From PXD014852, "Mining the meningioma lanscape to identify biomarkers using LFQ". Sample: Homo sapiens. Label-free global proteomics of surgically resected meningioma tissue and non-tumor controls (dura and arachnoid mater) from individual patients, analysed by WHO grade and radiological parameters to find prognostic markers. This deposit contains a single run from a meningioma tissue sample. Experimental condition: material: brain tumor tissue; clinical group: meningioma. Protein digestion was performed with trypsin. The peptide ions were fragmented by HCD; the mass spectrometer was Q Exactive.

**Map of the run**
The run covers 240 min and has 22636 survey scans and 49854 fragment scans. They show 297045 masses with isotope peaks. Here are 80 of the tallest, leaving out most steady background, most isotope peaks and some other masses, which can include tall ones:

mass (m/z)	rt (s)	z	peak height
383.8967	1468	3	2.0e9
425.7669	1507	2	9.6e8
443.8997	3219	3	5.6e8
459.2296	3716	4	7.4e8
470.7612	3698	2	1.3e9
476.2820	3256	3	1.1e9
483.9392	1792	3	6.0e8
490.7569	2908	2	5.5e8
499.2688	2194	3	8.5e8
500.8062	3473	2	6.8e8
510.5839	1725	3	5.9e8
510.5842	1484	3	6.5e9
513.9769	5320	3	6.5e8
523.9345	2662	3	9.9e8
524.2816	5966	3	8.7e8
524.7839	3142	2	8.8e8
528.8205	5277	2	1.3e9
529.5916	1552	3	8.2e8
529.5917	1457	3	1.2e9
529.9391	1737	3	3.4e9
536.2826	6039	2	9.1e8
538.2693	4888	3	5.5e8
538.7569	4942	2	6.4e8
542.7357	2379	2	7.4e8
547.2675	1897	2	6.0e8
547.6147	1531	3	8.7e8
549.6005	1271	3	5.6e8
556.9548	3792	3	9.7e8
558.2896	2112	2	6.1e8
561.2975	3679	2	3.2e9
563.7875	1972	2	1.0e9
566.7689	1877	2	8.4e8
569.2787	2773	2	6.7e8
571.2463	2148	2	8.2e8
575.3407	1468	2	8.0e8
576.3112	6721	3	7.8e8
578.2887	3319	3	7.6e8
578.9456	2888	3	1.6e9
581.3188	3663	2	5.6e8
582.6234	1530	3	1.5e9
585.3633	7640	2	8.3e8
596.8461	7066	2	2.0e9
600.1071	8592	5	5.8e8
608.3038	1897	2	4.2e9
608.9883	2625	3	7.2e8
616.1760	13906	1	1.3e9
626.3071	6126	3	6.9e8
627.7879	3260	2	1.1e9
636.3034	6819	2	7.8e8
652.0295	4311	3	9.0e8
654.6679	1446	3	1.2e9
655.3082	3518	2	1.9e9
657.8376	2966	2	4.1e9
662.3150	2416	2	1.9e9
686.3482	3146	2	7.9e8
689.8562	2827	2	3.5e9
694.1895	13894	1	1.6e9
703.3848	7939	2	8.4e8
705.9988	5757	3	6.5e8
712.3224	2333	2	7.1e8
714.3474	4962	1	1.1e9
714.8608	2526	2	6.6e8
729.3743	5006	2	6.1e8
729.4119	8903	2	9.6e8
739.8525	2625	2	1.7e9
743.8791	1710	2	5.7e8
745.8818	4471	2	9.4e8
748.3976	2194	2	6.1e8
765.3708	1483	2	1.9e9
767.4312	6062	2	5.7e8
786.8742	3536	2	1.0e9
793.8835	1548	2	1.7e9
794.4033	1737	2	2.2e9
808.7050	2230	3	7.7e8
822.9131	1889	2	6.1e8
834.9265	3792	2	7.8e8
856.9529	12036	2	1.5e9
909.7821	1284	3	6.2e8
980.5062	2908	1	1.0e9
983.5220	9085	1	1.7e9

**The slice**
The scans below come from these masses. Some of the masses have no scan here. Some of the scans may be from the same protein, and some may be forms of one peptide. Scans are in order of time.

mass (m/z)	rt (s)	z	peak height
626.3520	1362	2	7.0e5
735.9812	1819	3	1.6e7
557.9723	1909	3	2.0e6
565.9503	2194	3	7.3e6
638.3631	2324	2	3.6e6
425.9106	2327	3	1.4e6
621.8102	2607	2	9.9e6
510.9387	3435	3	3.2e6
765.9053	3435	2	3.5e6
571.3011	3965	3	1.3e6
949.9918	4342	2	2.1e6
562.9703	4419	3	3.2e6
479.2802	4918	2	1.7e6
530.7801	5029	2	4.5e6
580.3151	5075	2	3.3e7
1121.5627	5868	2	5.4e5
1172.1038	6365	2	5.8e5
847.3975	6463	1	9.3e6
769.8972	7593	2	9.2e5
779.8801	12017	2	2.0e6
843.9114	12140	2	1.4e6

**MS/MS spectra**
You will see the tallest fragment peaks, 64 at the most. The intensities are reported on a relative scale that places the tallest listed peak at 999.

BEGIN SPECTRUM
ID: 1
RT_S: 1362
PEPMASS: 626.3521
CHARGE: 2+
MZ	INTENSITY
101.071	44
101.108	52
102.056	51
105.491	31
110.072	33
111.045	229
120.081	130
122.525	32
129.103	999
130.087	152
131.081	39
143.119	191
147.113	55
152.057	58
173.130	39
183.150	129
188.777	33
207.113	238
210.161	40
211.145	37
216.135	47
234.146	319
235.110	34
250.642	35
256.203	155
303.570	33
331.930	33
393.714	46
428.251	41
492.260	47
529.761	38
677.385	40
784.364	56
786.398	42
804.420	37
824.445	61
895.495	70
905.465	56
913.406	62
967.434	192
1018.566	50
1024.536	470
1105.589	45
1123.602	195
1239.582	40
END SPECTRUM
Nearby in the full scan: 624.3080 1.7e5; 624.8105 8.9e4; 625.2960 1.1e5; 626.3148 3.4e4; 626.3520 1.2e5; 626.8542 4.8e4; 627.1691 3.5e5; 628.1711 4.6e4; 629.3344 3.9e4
Leading candidate: KVEAFQTTISK
Posterior probability: 99%
Fragment matches: 147.11 = y1, 234.15 = y2, 677.39 = y6, 824.45 = y7, 895.50 = y8, 1024.54 = y9, 1123.60 = y10, 428.25 = b4, 804.42 = b7, 905.47 = b8, 1018.57 = b9, 1105.59 = b10, 129.10 = y1-H2O, 130.09 = y1-NH3, 216.14 = y2-H2O, 210.16 = b2-H2O, 211.15 = b2-NH3, 393.71 = b7-H2O++, 101.11 = a1, 101.07 = imm(Q), 102.06 = imm(E), 120.08 = imm(F)

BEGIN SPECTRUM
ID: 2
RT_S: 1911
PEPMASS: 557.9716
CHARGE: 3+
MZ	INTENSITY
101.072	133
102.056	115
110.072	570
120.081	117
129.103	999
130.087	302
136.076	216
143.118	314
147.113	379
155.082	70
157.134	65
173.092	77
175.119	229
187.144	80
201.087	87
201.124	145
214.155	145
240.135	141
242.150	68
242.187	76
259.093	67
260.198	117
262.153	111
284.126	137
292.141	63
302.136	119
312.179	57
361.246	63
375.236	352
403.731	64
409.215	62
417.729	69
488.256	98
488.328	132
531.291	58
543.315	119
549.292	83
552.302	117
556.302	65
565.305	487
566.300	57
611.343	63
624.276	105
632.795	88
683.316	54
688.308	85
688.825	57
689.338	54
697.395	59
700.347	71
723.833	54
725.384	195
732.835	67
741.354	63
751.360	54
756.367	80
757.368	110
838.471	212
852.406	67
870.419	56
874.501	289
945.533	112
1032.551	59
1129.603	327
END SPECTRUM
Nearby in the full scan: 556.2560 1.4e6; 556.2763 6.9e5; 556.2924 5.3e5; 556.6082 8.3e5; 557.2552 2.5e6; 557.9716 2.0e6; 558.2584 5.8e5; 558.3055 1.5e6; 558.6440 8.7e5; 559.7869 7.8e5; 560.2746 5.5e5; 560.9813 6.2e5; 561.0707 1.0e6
Leading candidate: KEATIPGHLNSYTIK
Posterior probability: 99%
Fragment matches: 147.11 = y1, 260.20 = y2, 361.25 = y3, 611.34 = y5, 725.38 = y6, 838.47 = y7, 1032.55 = y9, 1129.60 = y10, 565.31 = y10++, 543.32 = b5, 697.40 = b7, 417.73 = b8++, 531.29 = b10++, 129.10 = y1-H2O, 130.09 = y1-NH3, 242.19 = y2-H2O, 556.30 = y10-H2O++, 240.14 = b2-H2O, 409.22 = b8-NH3++, 566.30 = b11-NH3++, 552.30 = precursor-NH3+++, 155.08 = internal PG, 173.09 = internal AT, 201.09 = internal EA, 284.13 = internal EAT-H2O, 292.14 = internal PGH, 302.14 = internal EAT, 102.06 = imm(E), 110.07 = imm(H), 136.08 = imm(Y)

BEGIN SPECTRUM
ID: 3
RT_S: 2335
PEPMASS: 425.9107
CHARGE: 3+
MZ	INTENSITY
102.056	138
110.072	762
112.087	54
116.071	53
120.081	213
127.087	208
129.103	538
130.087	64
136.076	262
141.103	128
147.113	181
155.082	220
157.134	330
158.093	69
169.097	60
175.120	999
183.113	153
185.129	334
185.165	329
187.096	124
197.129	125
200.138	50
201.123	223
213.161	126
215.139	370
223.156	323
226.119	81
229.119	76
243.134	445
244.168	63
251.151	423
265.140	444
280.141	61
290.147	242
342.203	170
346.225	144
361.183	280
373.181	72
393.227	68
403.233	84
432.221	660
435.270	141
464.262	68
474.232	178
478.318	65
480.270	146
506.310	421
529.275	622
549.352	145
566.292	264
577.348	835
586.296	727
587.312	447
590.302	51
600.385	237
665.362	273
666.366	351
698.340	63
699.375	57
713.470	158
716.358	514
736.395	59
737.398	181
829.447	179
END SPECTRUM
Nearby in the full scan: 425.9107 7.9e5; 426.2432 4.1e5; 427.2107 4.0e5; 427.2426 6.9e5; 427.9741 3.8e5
Leading candidate: HLLAAALGPAGER
Posterior probability: 99%
Fragment matches: 175.12 = y1, 361.18 = y3, 432.22 = y4, 529.28 = y5, 265.14 = y5++, 586.30 = y6, 699.38 = y7, 251.15 = b2, 435.27 = b4, 506.31 = b5, 577.35 = b6, 158.09 = y1-NH3, 346.23 = b3-H2O, 223.16 = a2, 478.32 = a5, 549.35 = a6, 127.09 = internal GP-CO, 141.10 = internal PA-CO, 155.08 = internal GP, 157.13 = internal LA-CO, 169.10 = internal PA, 185.13 = internal LA, 226.12 = internal GPA, 102.06 = imm(E), 110.07 = imm(H), 112.09 = imm(R-NH3)

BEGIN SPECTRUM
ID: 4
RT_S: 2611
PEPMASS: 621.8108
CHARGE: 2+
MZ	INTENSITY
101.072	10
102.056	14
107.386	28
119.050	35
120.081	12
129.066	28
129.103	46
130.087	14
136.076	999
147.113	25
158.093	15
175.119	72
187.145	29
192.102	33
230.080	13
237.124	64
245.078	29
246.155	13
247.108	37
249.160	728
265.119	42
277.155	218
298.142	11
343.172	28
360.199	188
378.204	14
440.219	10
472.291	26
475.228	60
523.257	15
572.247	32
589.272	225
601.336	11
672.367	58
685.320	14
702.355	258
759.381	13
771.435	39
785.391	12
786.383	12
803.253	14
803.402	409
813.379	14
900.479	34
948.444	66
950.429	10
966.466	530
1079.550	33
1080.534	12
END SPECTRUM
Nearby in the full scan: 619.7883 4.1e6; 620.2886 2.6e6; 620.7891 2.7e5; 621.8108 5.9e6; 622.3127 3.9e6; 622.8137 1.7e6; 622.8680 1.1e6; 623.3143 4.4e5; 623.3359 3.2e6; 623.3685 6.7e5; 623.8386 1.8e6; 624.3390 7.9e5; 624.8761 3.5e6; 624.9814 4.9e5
Leading candidate: YLYTLNDNAR
Posterior probability: 99%
Fragment matches: 175.12 = y1, 246.16 = y2, 360.20 = y3, 475.23 = y4, 589.27 = y5, 702.36 = y6, 803.40 = y7, 966.47 = y8, 1079.55 = y9, 277.16 = b2, 440.22 = b3, 158.09 = y1-NH3, 343.17 = y3-NH3, 572.25 = y5-NH3, 785.39 = y7-H2O, 786.38 = y7-NH3, 523.26 = b4-H2O, 249.16 = a2, 230.08 = internal ND, 237.12 = internal YT-CO, 247.11 = internal YT-H2O, 265.12 = internal YT, 378.20 = internal LYT, 136.08 = imm(Y)

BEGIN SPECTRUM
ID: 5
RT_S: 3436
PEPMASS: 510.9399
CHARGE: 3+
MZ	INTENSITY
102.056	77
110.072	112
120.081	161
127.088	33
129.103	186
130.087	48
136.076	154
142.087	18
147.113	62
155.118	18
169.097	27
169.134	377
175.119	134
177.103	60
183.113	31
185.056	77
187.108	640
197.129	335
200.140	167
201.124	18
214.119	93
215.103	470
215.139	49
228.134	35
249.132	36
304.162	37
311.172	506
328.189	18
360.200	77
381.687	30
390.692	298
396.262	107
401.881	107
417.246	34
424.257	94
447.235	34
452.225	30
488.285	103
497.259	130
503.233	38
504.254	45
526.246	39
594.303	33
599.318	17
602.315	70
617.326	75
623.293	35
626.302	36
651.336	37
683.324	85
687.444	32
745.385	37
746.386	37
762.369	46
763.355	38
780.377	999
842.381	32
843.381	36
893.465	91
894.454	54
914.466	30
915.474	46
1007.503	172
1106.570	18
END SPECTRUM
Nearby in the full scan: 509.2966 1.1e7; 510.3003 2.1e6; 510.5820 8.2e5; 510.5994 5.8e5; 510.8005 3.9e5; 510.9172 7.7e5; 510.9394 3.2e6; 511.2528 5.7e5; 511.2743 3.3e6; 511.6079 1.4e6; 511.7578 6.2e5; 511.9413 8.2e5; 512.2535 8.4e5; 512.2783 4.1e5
Leading candidate: DVIPVNLPGEHGQR
Posterior probability: 99%
Fragment matches: 175.12 = y1, 360.20 = y3, 497.26 = y4, 249.13 = y4++, 626.30 = y5, 683.32 = y6, 780.38 = y7, 390.69 = y7++, 893.47 = y8, 447.24 = y8++, 1007.50 = y9, 504.25 = y9++, 1106.57 = y10, 602.32 = y11++, 401.88 = y11+++, 215.10 = b2, 328.19 = b3, 762.37 = y7-H2O, 763.36 = y7-NH3, 381.69 = y7-H2O++, 187.11 = a2, 169.13 = internal PV-CO, 197.13 = internal PV, 200.14 = internal NL-CO, 214.12 = internal VN, 228.13 = internal NL, 311.17 = internal PVN, 424.26 = internal IPVN, 102.06 = imm(E), 110.07 = imm(H)

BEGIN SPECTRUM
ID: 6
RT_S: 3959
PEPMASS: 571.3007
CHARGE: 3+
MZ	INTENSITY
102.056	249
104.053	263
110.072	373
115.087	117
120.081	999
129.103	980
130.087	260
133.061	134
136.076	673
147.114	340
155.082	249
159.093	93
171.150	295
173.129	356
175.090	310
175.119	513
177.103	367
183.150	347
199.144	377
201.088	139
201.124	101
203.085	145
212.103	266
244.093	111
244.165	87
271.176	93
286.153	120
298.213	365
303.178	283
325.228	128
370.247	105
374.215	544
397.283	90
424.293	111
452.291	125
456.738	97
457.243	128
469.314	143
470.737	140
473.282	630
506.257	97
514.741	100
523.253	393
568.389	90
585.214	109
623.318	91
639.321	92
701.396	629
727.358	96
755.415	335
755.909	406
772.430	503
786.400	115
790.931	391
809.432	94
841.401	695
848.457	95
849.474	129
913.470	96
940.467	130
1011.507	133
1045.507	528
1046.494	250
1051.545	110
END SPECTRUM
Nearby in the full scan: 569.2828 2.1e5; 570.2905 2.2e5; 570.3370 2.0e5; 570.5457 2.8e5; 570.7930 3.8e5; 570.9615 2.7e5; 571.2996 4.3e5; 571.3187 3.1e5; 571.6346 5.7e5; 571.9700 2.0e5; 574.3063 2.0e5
Leading candidate: MAGVRPDNVAEVVAGAR
Posterior probability: 99%
Fragment matches: 175.12 = y1, 303.18 = y3, 374.22 = y4, 473.28 = y5, 701.40 = y7, 772.43 = y8, 755.42 = y15++, 790.93 = y16++, 203.09 = b2, 727.36 = b7, 841.40 = b8, 940.47 = b9, 470.74 = b9++, 1011.51 = b10, 506.26 = b10++, 286.15 = y3-NH3, 175.09 = a2, 102.06 = imm(E), 104.05 = imm(M)

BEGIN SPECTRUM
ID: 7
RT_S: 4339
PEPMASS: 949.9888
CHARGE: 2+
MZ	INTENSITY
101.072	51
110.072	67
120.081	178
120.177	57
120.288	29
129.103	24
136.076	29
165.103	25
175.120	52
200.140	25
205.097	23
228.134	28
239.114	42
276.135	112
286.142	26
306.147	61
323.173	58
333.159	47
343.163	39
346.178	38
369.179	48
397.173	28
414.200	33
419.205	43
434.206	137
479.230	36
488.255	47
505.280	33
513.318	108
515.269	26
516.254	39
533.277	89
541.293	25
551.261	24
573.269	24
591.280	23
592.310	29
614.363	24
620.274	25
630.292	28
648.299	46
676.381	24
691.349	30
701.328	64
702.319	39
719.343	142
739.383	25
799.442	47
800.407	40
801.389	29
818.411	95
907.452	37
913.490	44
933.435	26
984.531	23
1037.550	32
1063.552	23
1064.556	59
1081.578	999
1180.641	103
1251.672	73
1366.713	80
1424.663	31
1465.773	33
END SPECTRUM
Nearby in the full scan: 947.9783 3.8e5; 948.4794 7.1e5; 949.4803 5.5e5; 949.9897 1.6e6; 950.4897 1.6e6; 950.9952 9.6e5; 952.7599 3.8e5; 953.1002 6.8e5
Leading candidate: TGFQVDAVPANGQTPIQR
Posterior probability: 99%
Fragment matches: 175.12 = y1, 513.32 = y4, 614.36 = y5, 799.44 = y7, 913.49 = y8, 984.53 = y9, 1081.58 = y10, 541.29 = y10++, 1180.64 = y11, 1251.67 = y12, 1366.71 = y13, 1465.77 = y14, 306.15 = b3, 434.21 = b4, 533.28 = b5, 648.30 = b6, 719.34 = b7, 818.41 = b8, 1063.55 = y10-H2O, 1064.56 = y10-NH3, 515.27 = b5-H2O, 516.25 = b5-NH3, 630.29 = b6-H2O, 701.33 = b7-H2O, 702.32 = b7-NH3, 800.41 = b8-H2O, 801.39 = b8-NH3, 505.28 = a5, 691.35 = a7, 200.14 = internal QV-CO, 205.10 = internal GF, 228.13 = internal QV, 276.14 = internal FQ, 286.14 = internal VDA, 333.16 = internal GFQ, 343.16 = internal QVD, 414.20 = internal QVDA, 101.07 = imm(Q), 120.08 = imm(F)

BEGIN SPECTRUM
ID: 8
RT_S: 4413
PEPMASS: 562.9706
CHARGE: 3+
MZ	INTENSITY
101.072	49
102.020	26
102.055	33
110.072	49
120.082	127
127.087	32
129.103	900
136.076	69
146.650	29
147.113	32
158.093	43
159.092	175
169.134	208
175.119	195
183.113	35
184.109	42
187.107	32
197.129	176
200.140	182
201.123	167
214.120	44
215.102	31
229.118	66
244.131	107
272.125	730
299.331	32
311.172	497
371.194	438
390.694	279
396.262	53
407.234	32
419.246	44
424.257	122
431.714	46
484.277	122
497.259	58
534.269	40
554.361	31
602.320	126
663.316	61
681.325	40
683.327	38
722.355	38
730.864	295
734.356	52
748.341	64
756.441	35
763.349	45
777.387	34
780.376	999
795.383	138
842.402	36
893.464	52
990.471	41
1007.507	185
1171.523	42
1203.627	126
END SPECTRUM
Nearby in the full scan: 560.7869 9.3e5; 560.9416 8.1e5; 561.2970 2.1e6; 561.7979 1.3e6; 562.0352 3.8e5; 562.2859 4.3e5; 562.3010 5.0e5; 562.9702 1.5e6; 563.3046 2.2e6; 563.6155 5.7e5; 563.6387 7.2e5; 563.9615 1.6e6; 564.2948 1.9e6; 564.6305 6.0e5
Compared with scan 5, this peptide measures about 156.09 Da heavier. The peaks in common include scan 5's y1, y4, y6, y7, y7++, y8, y9 and y11++. Moved by the same mass: scan 5's b2 to 371.19 (b3 here), b3 to 484.28 (b4 here).
Leading candidate: (cam)-VDVIPVNLPGEHGQR
Posterior probability: 70%
Fragment matches: 175.12 = y1, 497.26 = y4, 683.33 = y6, 780.38 = y7, 390.69 = y7++, 893.46 = y8, 1007.51 = y9, 1203.63 = y11, 602.32 = y11++, 272.13 = b2, 371.19 = b3, 484.28 = b4, 158.09 = y1-NH3, 763.35 = y7-NH3, 990.47 = y9-NH3, 129.10 = a1, 244.13 = a2, 169.13 = internal PV-CO, 187.11 = internal DV-CO, 197.13 = internal PV, 214.12 = internal VN, 215.10 = internal DV, 311.17 = internal PVN, 424.26 = internal IPVN, 101.07 = imm(Q), 102.06 = imm(E), 110.07 = imm(H)

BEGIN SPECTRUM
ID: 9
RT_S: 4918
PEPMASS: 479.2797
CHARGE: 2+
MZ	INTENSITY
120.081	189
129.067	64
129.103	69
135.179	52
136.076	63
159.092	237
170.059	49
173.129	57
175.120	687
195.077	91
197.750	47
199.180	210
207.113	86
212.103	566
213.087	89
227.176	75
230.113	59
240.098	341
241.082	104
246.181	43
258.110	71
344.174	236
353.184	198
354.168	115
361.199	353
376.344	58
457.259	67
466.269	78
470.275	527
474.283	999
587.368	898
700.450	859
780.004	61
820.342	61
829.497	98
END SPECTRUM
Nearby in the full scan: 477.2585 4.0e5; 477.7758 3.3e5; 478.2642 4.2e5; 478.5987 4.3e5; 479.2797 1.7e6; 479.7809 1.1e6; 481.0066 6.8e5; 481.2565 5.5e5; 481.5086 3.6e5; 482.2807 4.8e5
Leading candidate: QEIILWR
Posterior probability: 99%
Fragment matches: 175.12 = y1, 361.20 = y2, 474.28 = y3, 587.37 = y4, 700.45 = y5, 829.50 = y6, 258.11 = b2, 344.17 = y2-NH3, 457.26 = y3-NH3, 240.10 = b2-H2O, 241.08 = b2-NH3, 353.18 = b3-H2O, 354.17 = b3-NH3, 466.27 = b4-H2O, 230.11 = a2, 470.28 = precursor-H2O++, 199.18 = internal II-CO, 227.18 = internal II, 159.09 = imm(W)

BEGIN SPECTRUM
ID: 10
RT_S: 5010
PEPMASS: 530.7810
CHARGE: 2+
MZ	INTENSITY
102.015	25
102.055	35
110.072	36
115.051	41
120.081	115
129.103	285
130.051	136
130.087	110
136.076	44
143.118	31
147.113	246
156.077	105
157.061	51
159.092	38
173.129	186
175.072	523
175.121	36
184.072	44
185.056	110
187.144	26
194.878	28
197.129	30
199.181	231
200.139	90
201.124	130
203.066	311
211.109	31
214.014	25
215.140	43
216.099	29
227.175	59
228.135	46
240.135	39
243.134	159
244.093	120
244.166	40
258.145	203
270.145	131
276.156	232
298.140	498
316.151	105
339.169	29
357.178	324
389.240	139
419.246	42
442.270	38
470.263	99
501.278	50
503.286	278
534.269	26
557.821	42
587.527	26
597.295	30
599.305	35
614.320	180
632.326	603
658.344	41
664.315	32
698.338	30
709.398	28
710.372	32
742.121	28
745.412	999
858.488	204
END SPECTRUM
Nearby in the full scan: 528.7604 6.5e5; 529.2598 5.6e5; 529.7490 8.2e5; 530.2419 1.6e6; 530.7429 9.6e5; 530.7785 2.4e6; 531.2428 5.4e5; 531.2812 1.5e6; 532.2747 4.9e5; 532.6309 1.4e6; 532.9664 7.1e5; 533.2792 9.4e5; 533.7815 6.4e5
Leading candidate: DSLLENLEK
Posterior probability: 99%
Fragment matches: 147.11 = y1, 276.16 = y2, 389.24 = y3, 503.29 = y4, 632.33 = y5, 745.41 = y6, 858.49 = y7, 203.07 = b2, 316.15 = b3, 129.10 = y1-H2O, 130.09 = y1-NH3, 258.15 = y2-H2O, 614.32 = y5-H2O, 185.06 = b2-H2O, 298.14 = b3-H2O, 175.07 = a2, 173.13 = internal SL-CO, 199.18 = internal LL-CO, 200.14 = internal NL-CO, 201.12 = internal SL, 215.14 = internal LE-CO, 216.10 = internal EN-CO, 227.18 = internal LL, 228.14 = internal NL, 243.13 = internal LE, 244.09 = internal EN, 339.17 = internal LEN-H2O, 357.18 = internal LEN, 470.26 = internal LLEN, 102.06 = imm(E)

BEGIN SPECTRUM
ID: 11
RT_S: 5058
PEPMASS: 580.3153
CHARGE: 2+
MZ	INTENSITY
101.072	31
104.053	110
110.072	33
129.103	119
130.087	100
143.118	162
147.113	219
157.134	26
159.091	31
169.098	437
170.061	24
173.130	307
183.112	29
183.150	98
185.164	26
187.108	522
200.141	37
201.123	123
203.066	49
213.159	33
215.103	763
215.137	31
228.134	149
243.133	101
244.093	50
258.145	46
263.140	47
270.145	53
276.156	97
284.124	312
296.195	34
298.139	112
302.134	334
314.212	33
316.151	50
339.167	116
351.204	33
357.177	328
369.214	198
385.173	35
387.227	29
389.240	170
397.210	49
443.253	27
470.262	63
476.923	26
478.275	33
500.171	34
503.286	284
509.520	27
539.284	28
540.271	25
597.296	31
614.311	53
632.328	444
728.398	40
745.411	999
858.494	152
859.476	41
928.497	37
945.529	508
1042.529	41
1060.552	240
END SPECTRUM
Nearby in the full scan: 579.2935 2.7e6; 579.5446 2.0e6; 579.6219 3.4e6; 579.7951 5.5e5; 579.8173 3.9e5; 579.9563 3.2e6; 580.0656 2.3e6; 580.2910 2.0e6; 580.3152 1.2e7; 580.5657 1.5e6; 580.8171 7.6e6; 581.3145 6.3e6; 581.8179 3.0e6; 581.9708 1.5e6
Against scan 10, the neutral mass is about 99.07 Da heavier. Shared peaks include that scan's y1, y2, y3, y4, y5, y6 and y7. Shifted by that mass: scan 10's b2 to 302.13 (b3 here).
Leading candidate: VDSLLENLEK
Posterior probability: 99%
Fragment matches: 147.11 = y1, 276.16 = y2, 389.24 = y3, 503.29 = y4, 632.33 = y5, 745.41 = y6, 858.49 = y7, 945.53 = y8, 1060.55 = y9, 215.10 = b2, 302.13 = b3, 129.10 = y1-H2O, 130.09 = y1-NH3, 258.15 = y2-H2O, 614.31 = y5-H2O, 928.50 = y8-NH3, 284.12 = b3-H2O, 397.21 = b4-H2O, 187.11 = a2, 173.13 = internal SL-CO, 183.11 = internal SL-H2O, 200.14 = internal NL-CO, 201.12 = internal SL, 203.07 = internal DS, 228.13 = internal NL, 243.13 = internal LE, 244.09 = internal EN, 298.14 = internal DSL-H2O, 316.15 = internal DSL, 339.17 = internal LEN-H2O, 357.18 = internal LEN, 443.25 = internal SLLE, 470.26 = internal LLEN

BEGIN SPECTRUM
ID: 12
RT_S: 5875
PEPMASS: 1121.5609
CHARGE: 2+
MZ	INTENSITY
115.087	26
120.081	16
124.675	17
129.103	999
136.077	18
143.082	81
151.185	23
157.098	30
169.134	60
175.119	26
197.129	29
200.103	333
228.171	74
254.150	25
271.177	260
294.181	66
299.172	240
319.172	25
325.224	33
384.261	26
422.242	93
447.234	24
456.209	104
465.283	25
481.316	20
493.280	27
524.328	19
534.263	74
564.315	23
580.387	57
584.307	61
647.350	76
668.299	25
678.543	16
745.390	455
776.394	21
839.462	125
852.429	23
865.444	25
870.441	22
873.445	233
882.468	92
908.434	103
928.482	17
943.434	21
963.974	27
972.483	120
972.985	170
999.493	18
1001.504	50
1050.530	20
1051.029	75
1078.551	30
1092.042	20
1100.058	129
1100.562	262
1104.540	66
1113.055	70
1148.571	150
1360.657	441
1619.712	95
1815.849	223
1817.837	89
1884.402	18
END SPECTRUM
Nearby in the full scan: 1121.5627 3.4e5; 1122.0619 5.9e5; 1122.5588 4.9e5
Leading candidate: (carb)-VGVKPVGSDPDFQPELSGAGSR
Posterior probability: 85%
Fragment matches: 175.12 = y1, 319.17 = y3, 447.23 = y5, 534.26 = y6, 647.35 = y7, 776.39 = y8, 873.45 = y9, 1001.50 = y10, 1148.57 = y11, 1360.66 = y13, 1619.71 = y16, 1815.85 = y18, 908.43 = y18++, 972.48 = y19++, 1050.53 = y21++, 143.08 = b1, 200.10 = b2, 299.17 = b3, 524.33 = b5, 882.47 = b9, 963.97 = y19-NH3++, 865.44 = b9-NH3, 115.09 = a1, 271.18 = a3, 1113.06 = precursor-NH3++, 129.10 = internal GV-CO, 157.10 = internal GV, 169.13 = internal PV-CO, 197.13 = internal PV, 228.17 = internal VK, 254.15 = internal PVG, 325.22 = internal VKP, 456.21 = internal PVGSD, 120.08 = imm(F), 972.99 = y19++ isotope

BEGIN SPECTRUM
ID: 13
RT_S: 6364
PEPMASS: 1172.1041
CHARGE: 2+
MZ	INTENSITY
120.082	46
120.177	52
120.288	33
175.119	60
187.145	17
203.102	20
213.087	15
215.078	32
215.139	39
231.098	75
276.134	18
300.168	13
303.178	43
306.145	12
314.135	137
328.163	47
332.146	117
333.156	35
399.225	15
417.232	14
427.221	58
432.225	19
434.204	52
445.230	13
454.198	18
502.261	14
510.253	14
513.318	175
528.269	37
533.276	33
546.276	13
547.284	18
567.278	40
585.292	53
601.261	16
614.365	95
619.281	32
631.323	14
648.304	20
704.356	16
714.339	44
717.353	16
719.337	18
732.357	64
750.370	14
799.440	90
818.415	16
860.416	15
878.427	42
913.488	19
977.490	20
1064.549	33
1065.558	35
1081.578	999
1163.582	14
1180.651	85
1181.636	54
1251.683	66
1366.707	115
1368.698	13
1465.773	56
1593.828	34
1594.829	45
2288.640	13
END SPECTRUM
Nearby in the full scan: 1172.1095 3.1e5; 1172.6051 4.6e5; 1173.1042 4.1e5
Compared with scan 7, this peptide measures about 444.23 Da heavier. Recurring here: scan 7's y5, y7, y8, y10, y11, y12, y13 and y14. Shifted by that mass: that scan's b3 to 750.37 (b7 here), b4 to 878.43 (b8 here), b5 to 977.49 (b9 here).
Leading candidate: TETITGFQVDAVPANGQTPIQR
Posterior probability: 99%
Fragment matches: 175.12 = y1, 303.18 = y2, 513.32 = y4, 614.37 = y5, 799.44 = y7, 913.49 = y8, 1081.58 = y10, 1180.65 = y11, 1251.68 = y12, 1366.71 = y13, 1465.77 = y14, 1593.83 = y15, 231.10 = b2, 332.15 = b3, 445.23 = b4, 546.28 = b5, 750.37 = b7, 878.43 = b8, 977.49 = b9, 1064.55 = y10-NH3, 213.09 = b2-H2O, 314.14 = b3-H2O, 427.22 = b4-H2O, 528.27 = b5-H2O, 585.29 = b6-H2O, 732.36 = b7-H2O, 860.42 = b8-H2O, 203.10 = a2, 417.23 = a4, 1163.58 = precursor-NH3++, 187.15 = internal TI-CO, 215.14 = internal TI, 276.13 = internal FQ, 306.15 = internal TGF, 333.16 = internal GFQ, 432.23 = internal GFQV, 434.20 = internal TGFQ, 120.08 = imm(F), 1065.56 = y10-NH3 isotope, 1594.83 = y15 isotope

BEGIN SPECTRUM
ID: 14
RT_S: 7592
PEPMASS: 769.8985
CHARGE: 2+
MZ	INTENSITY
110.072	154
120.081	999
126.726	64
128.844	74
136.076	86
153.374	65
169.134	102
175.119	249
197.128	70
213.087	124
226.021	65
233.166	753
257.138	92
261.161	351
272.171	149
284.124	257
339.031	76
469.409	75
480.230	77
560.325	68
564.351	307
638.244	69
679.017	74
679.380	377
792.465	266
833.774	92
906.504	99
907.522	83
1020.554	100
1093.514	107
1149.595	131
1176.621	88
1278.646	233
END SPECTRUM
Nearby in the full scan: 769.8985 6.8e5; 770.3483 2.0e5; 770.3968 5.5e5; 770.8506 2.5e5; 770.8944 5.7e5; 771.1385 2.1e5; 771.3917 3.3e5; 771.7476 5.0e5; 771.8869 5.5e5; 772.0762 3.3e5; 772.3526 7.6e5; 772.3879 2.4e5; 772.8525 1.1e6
Leading candidate: FLEENNLDYIIR
Posterior probability: 99%
Fragment matches: 175.12 = y1, 564.35 = y4, 679.38 = y5, 792.47 = y6, 906.50 = y7, 1020.55 = y8, 1149.60 = y9, 1278.65 = y10, 261.16 = b2, 233.17 = a2, 120.08 = imm(F), 136.08 = imm(Y)

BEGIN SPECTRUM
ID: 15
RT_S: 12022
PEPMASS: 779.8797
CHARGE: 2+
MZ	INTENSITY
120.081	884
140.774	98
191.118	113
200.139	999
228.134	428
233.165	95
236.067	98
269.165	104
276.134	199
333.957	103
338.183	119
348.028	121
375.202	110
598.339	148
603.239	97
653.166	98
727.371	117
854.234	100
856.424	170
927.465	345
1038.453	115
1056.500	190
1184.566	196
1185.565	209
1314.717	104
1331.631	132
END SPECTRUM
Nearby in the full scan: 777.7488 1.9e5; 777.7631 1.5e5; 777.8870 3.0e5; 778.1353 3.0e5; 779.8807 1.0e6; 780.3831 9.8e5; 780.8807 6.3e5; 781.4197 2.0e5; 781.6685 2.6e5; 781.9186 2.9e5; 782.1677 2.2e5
Leading candidate: NLFQEAEEFLYR
Posterior probability: 99%
Fragment matches: 338.18 = y2, 598.34 = y4, 727.37 = y5, 856.42 = y6, 927.47 = y7, 1056.50 = y8, 1184.57 = y9, 1331.63 = y10, 228.13 = b2, 375.20 = b3, 200.14 = a2, 276.13 = internal FQ, 120.08 = imm(F), 1185.57 = y9 isotope

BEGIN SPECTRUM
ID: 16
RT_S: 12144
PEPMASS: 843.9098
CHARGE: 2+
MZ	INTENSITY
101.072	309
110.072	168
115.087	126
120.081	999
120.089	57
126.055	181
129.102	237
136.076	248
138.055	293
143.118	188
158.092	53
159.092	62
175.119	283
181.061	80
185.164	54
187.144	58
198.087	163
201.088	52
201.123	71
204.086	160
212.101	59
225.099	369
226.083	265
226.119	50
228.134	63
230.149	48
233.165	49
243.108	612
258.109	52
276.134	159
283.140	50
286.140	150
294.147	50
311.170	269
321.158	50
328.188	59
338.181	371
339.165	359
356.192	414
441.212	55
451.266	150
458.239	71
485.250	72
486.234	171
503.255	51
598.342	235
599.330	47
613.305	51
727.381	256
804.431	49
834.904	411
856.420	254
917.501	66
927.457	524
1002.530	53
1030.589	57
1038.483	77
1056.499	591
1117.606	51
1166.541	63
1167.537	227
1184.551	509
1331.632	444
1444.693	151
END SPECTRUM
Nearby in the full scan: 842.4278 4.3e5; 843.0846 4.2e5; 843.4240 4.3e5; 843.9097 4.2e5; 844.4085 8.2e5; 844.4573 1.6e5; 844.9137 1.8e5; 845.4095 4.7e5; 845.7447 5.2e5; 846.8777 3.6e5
Relative to scan 15, the neutral mass is about 128.06 Da heavier. The peaks in common include scan 15's y2, y4, y5, y6, y7, y8, y9 and y10. Shifted by that mass: scan 15's b2 to 356.19 (b3 here), b3 to 503.26 (b4 here).
Leading candidate: QNLFQEAEEFLYR
Posterior probability: 99%
Fragment matches: 175.12 = y1, 338.18 = y2, 451.27 = y3, 598.34 = y4, 727.38 = y5, 856.42 = y6, 927.46 = y7, 1056.50 = y8, 1184.55 = y9, 1331.63 = y10, 1444.69 = y11, 243.11 = b2, 356.19 = b3, 503.26 = b4, 158.09 = y1-NH3, 321.16 = y2-NH3, 1038.48 = y8-H2O, 1166.54 = y9-H2O, 1167.54 = y9-NH3, 225.10 = b2-H2O, 226.08 = b2-NH3, 339.17 = b3-NH3, 485.25 = b4-H2O, 486.23 = b4-NH3, 613.31 = b5-H2O, 101.07 = a1, 834.90 = precursor-H2O++, 201.09 = internal EA, 228.13 = internal NL, 258.11 = internal QE, 276.13 = internal FQ, 120.08 = imm(F), 136.08 = imm(Y)

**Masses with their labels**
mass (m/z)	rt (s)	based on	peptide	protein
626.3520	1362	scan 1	KVEAFQTTISK	PSME2
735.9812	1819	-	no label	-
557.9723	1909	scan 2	KEATIPGHLNSYTIK	FN1
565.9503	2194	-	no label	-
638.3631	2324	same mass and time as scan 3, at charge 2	HLLAAALGPAGER	KBTBD11
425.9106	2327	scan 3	HLLAAALGPAGER	KBTBD11
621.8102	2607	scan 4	YLYTLNDNAR	FN1
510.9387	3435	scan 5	DVIPVNLPGEHGQR	FN1
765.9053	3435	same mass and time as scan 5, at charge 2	DVIPVNLPGEHGQR	FN1
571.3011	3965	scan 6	MAGVRPDNVAEVVAGAR	KBTBD11
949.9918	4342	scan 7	TGFQVDAVPANGQTPIQR	FN1
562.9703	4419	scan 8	(cam)-VDVIPVNLPGEHGQR (uncertain)	FN1, if the peptide is right
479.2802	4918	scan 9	QEIILWR	VPS26A
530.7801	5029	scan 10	DSLLENLEK	HNRNPCL1 (or a close relative)
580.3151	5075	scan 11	VDSLLENLEK	HNRNPCL1 (or a close relative)
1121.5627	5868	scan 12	(carb)-VGVKPVGSDPDFQPELSGAGSR	TXNL1
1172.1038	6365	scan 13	TETITGFQVDAVPANGQTPIQR	FN1
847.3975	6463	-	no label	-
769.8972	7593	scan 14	FLEENNLDYIIR	PPP5C
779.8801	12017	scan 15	NLFQEAEEFLYR	PSME2
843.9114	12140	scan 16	QNLFQEAEEFLYR	PSME2

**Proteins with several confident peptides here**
- Scans 1, 15 and 16: 3 peptides of Proteasome activator complex subunit 2 (PSME2, Q9UL46). These scans cover residues 22-34 and 156-166 of its 239 residues.
- Scans 2, 4, 5, 7 and 13: 5 peptides of Fibronectin (FN1, P02751). These scans cover residues 655-669, 940-953, 1929-1950 and 1973-1982 of its 2477 residues. Scan 8 may belong here too.
- Scans 3 and 6: 2 peptides of Kelch repeat and BTB domain-containing protein 11 (KBTBD11, O94819). These scans cover residues 196-212 and 295-307 of its 623 residues.
- Scans 10 and 11: 2 peptides of Heterogeneous nuclear ribonucleoprotein C-like 1 (HNRNPCL1, O60812). These scans cover residues 194-203 of its 293 residues. Each could also come from a close relative.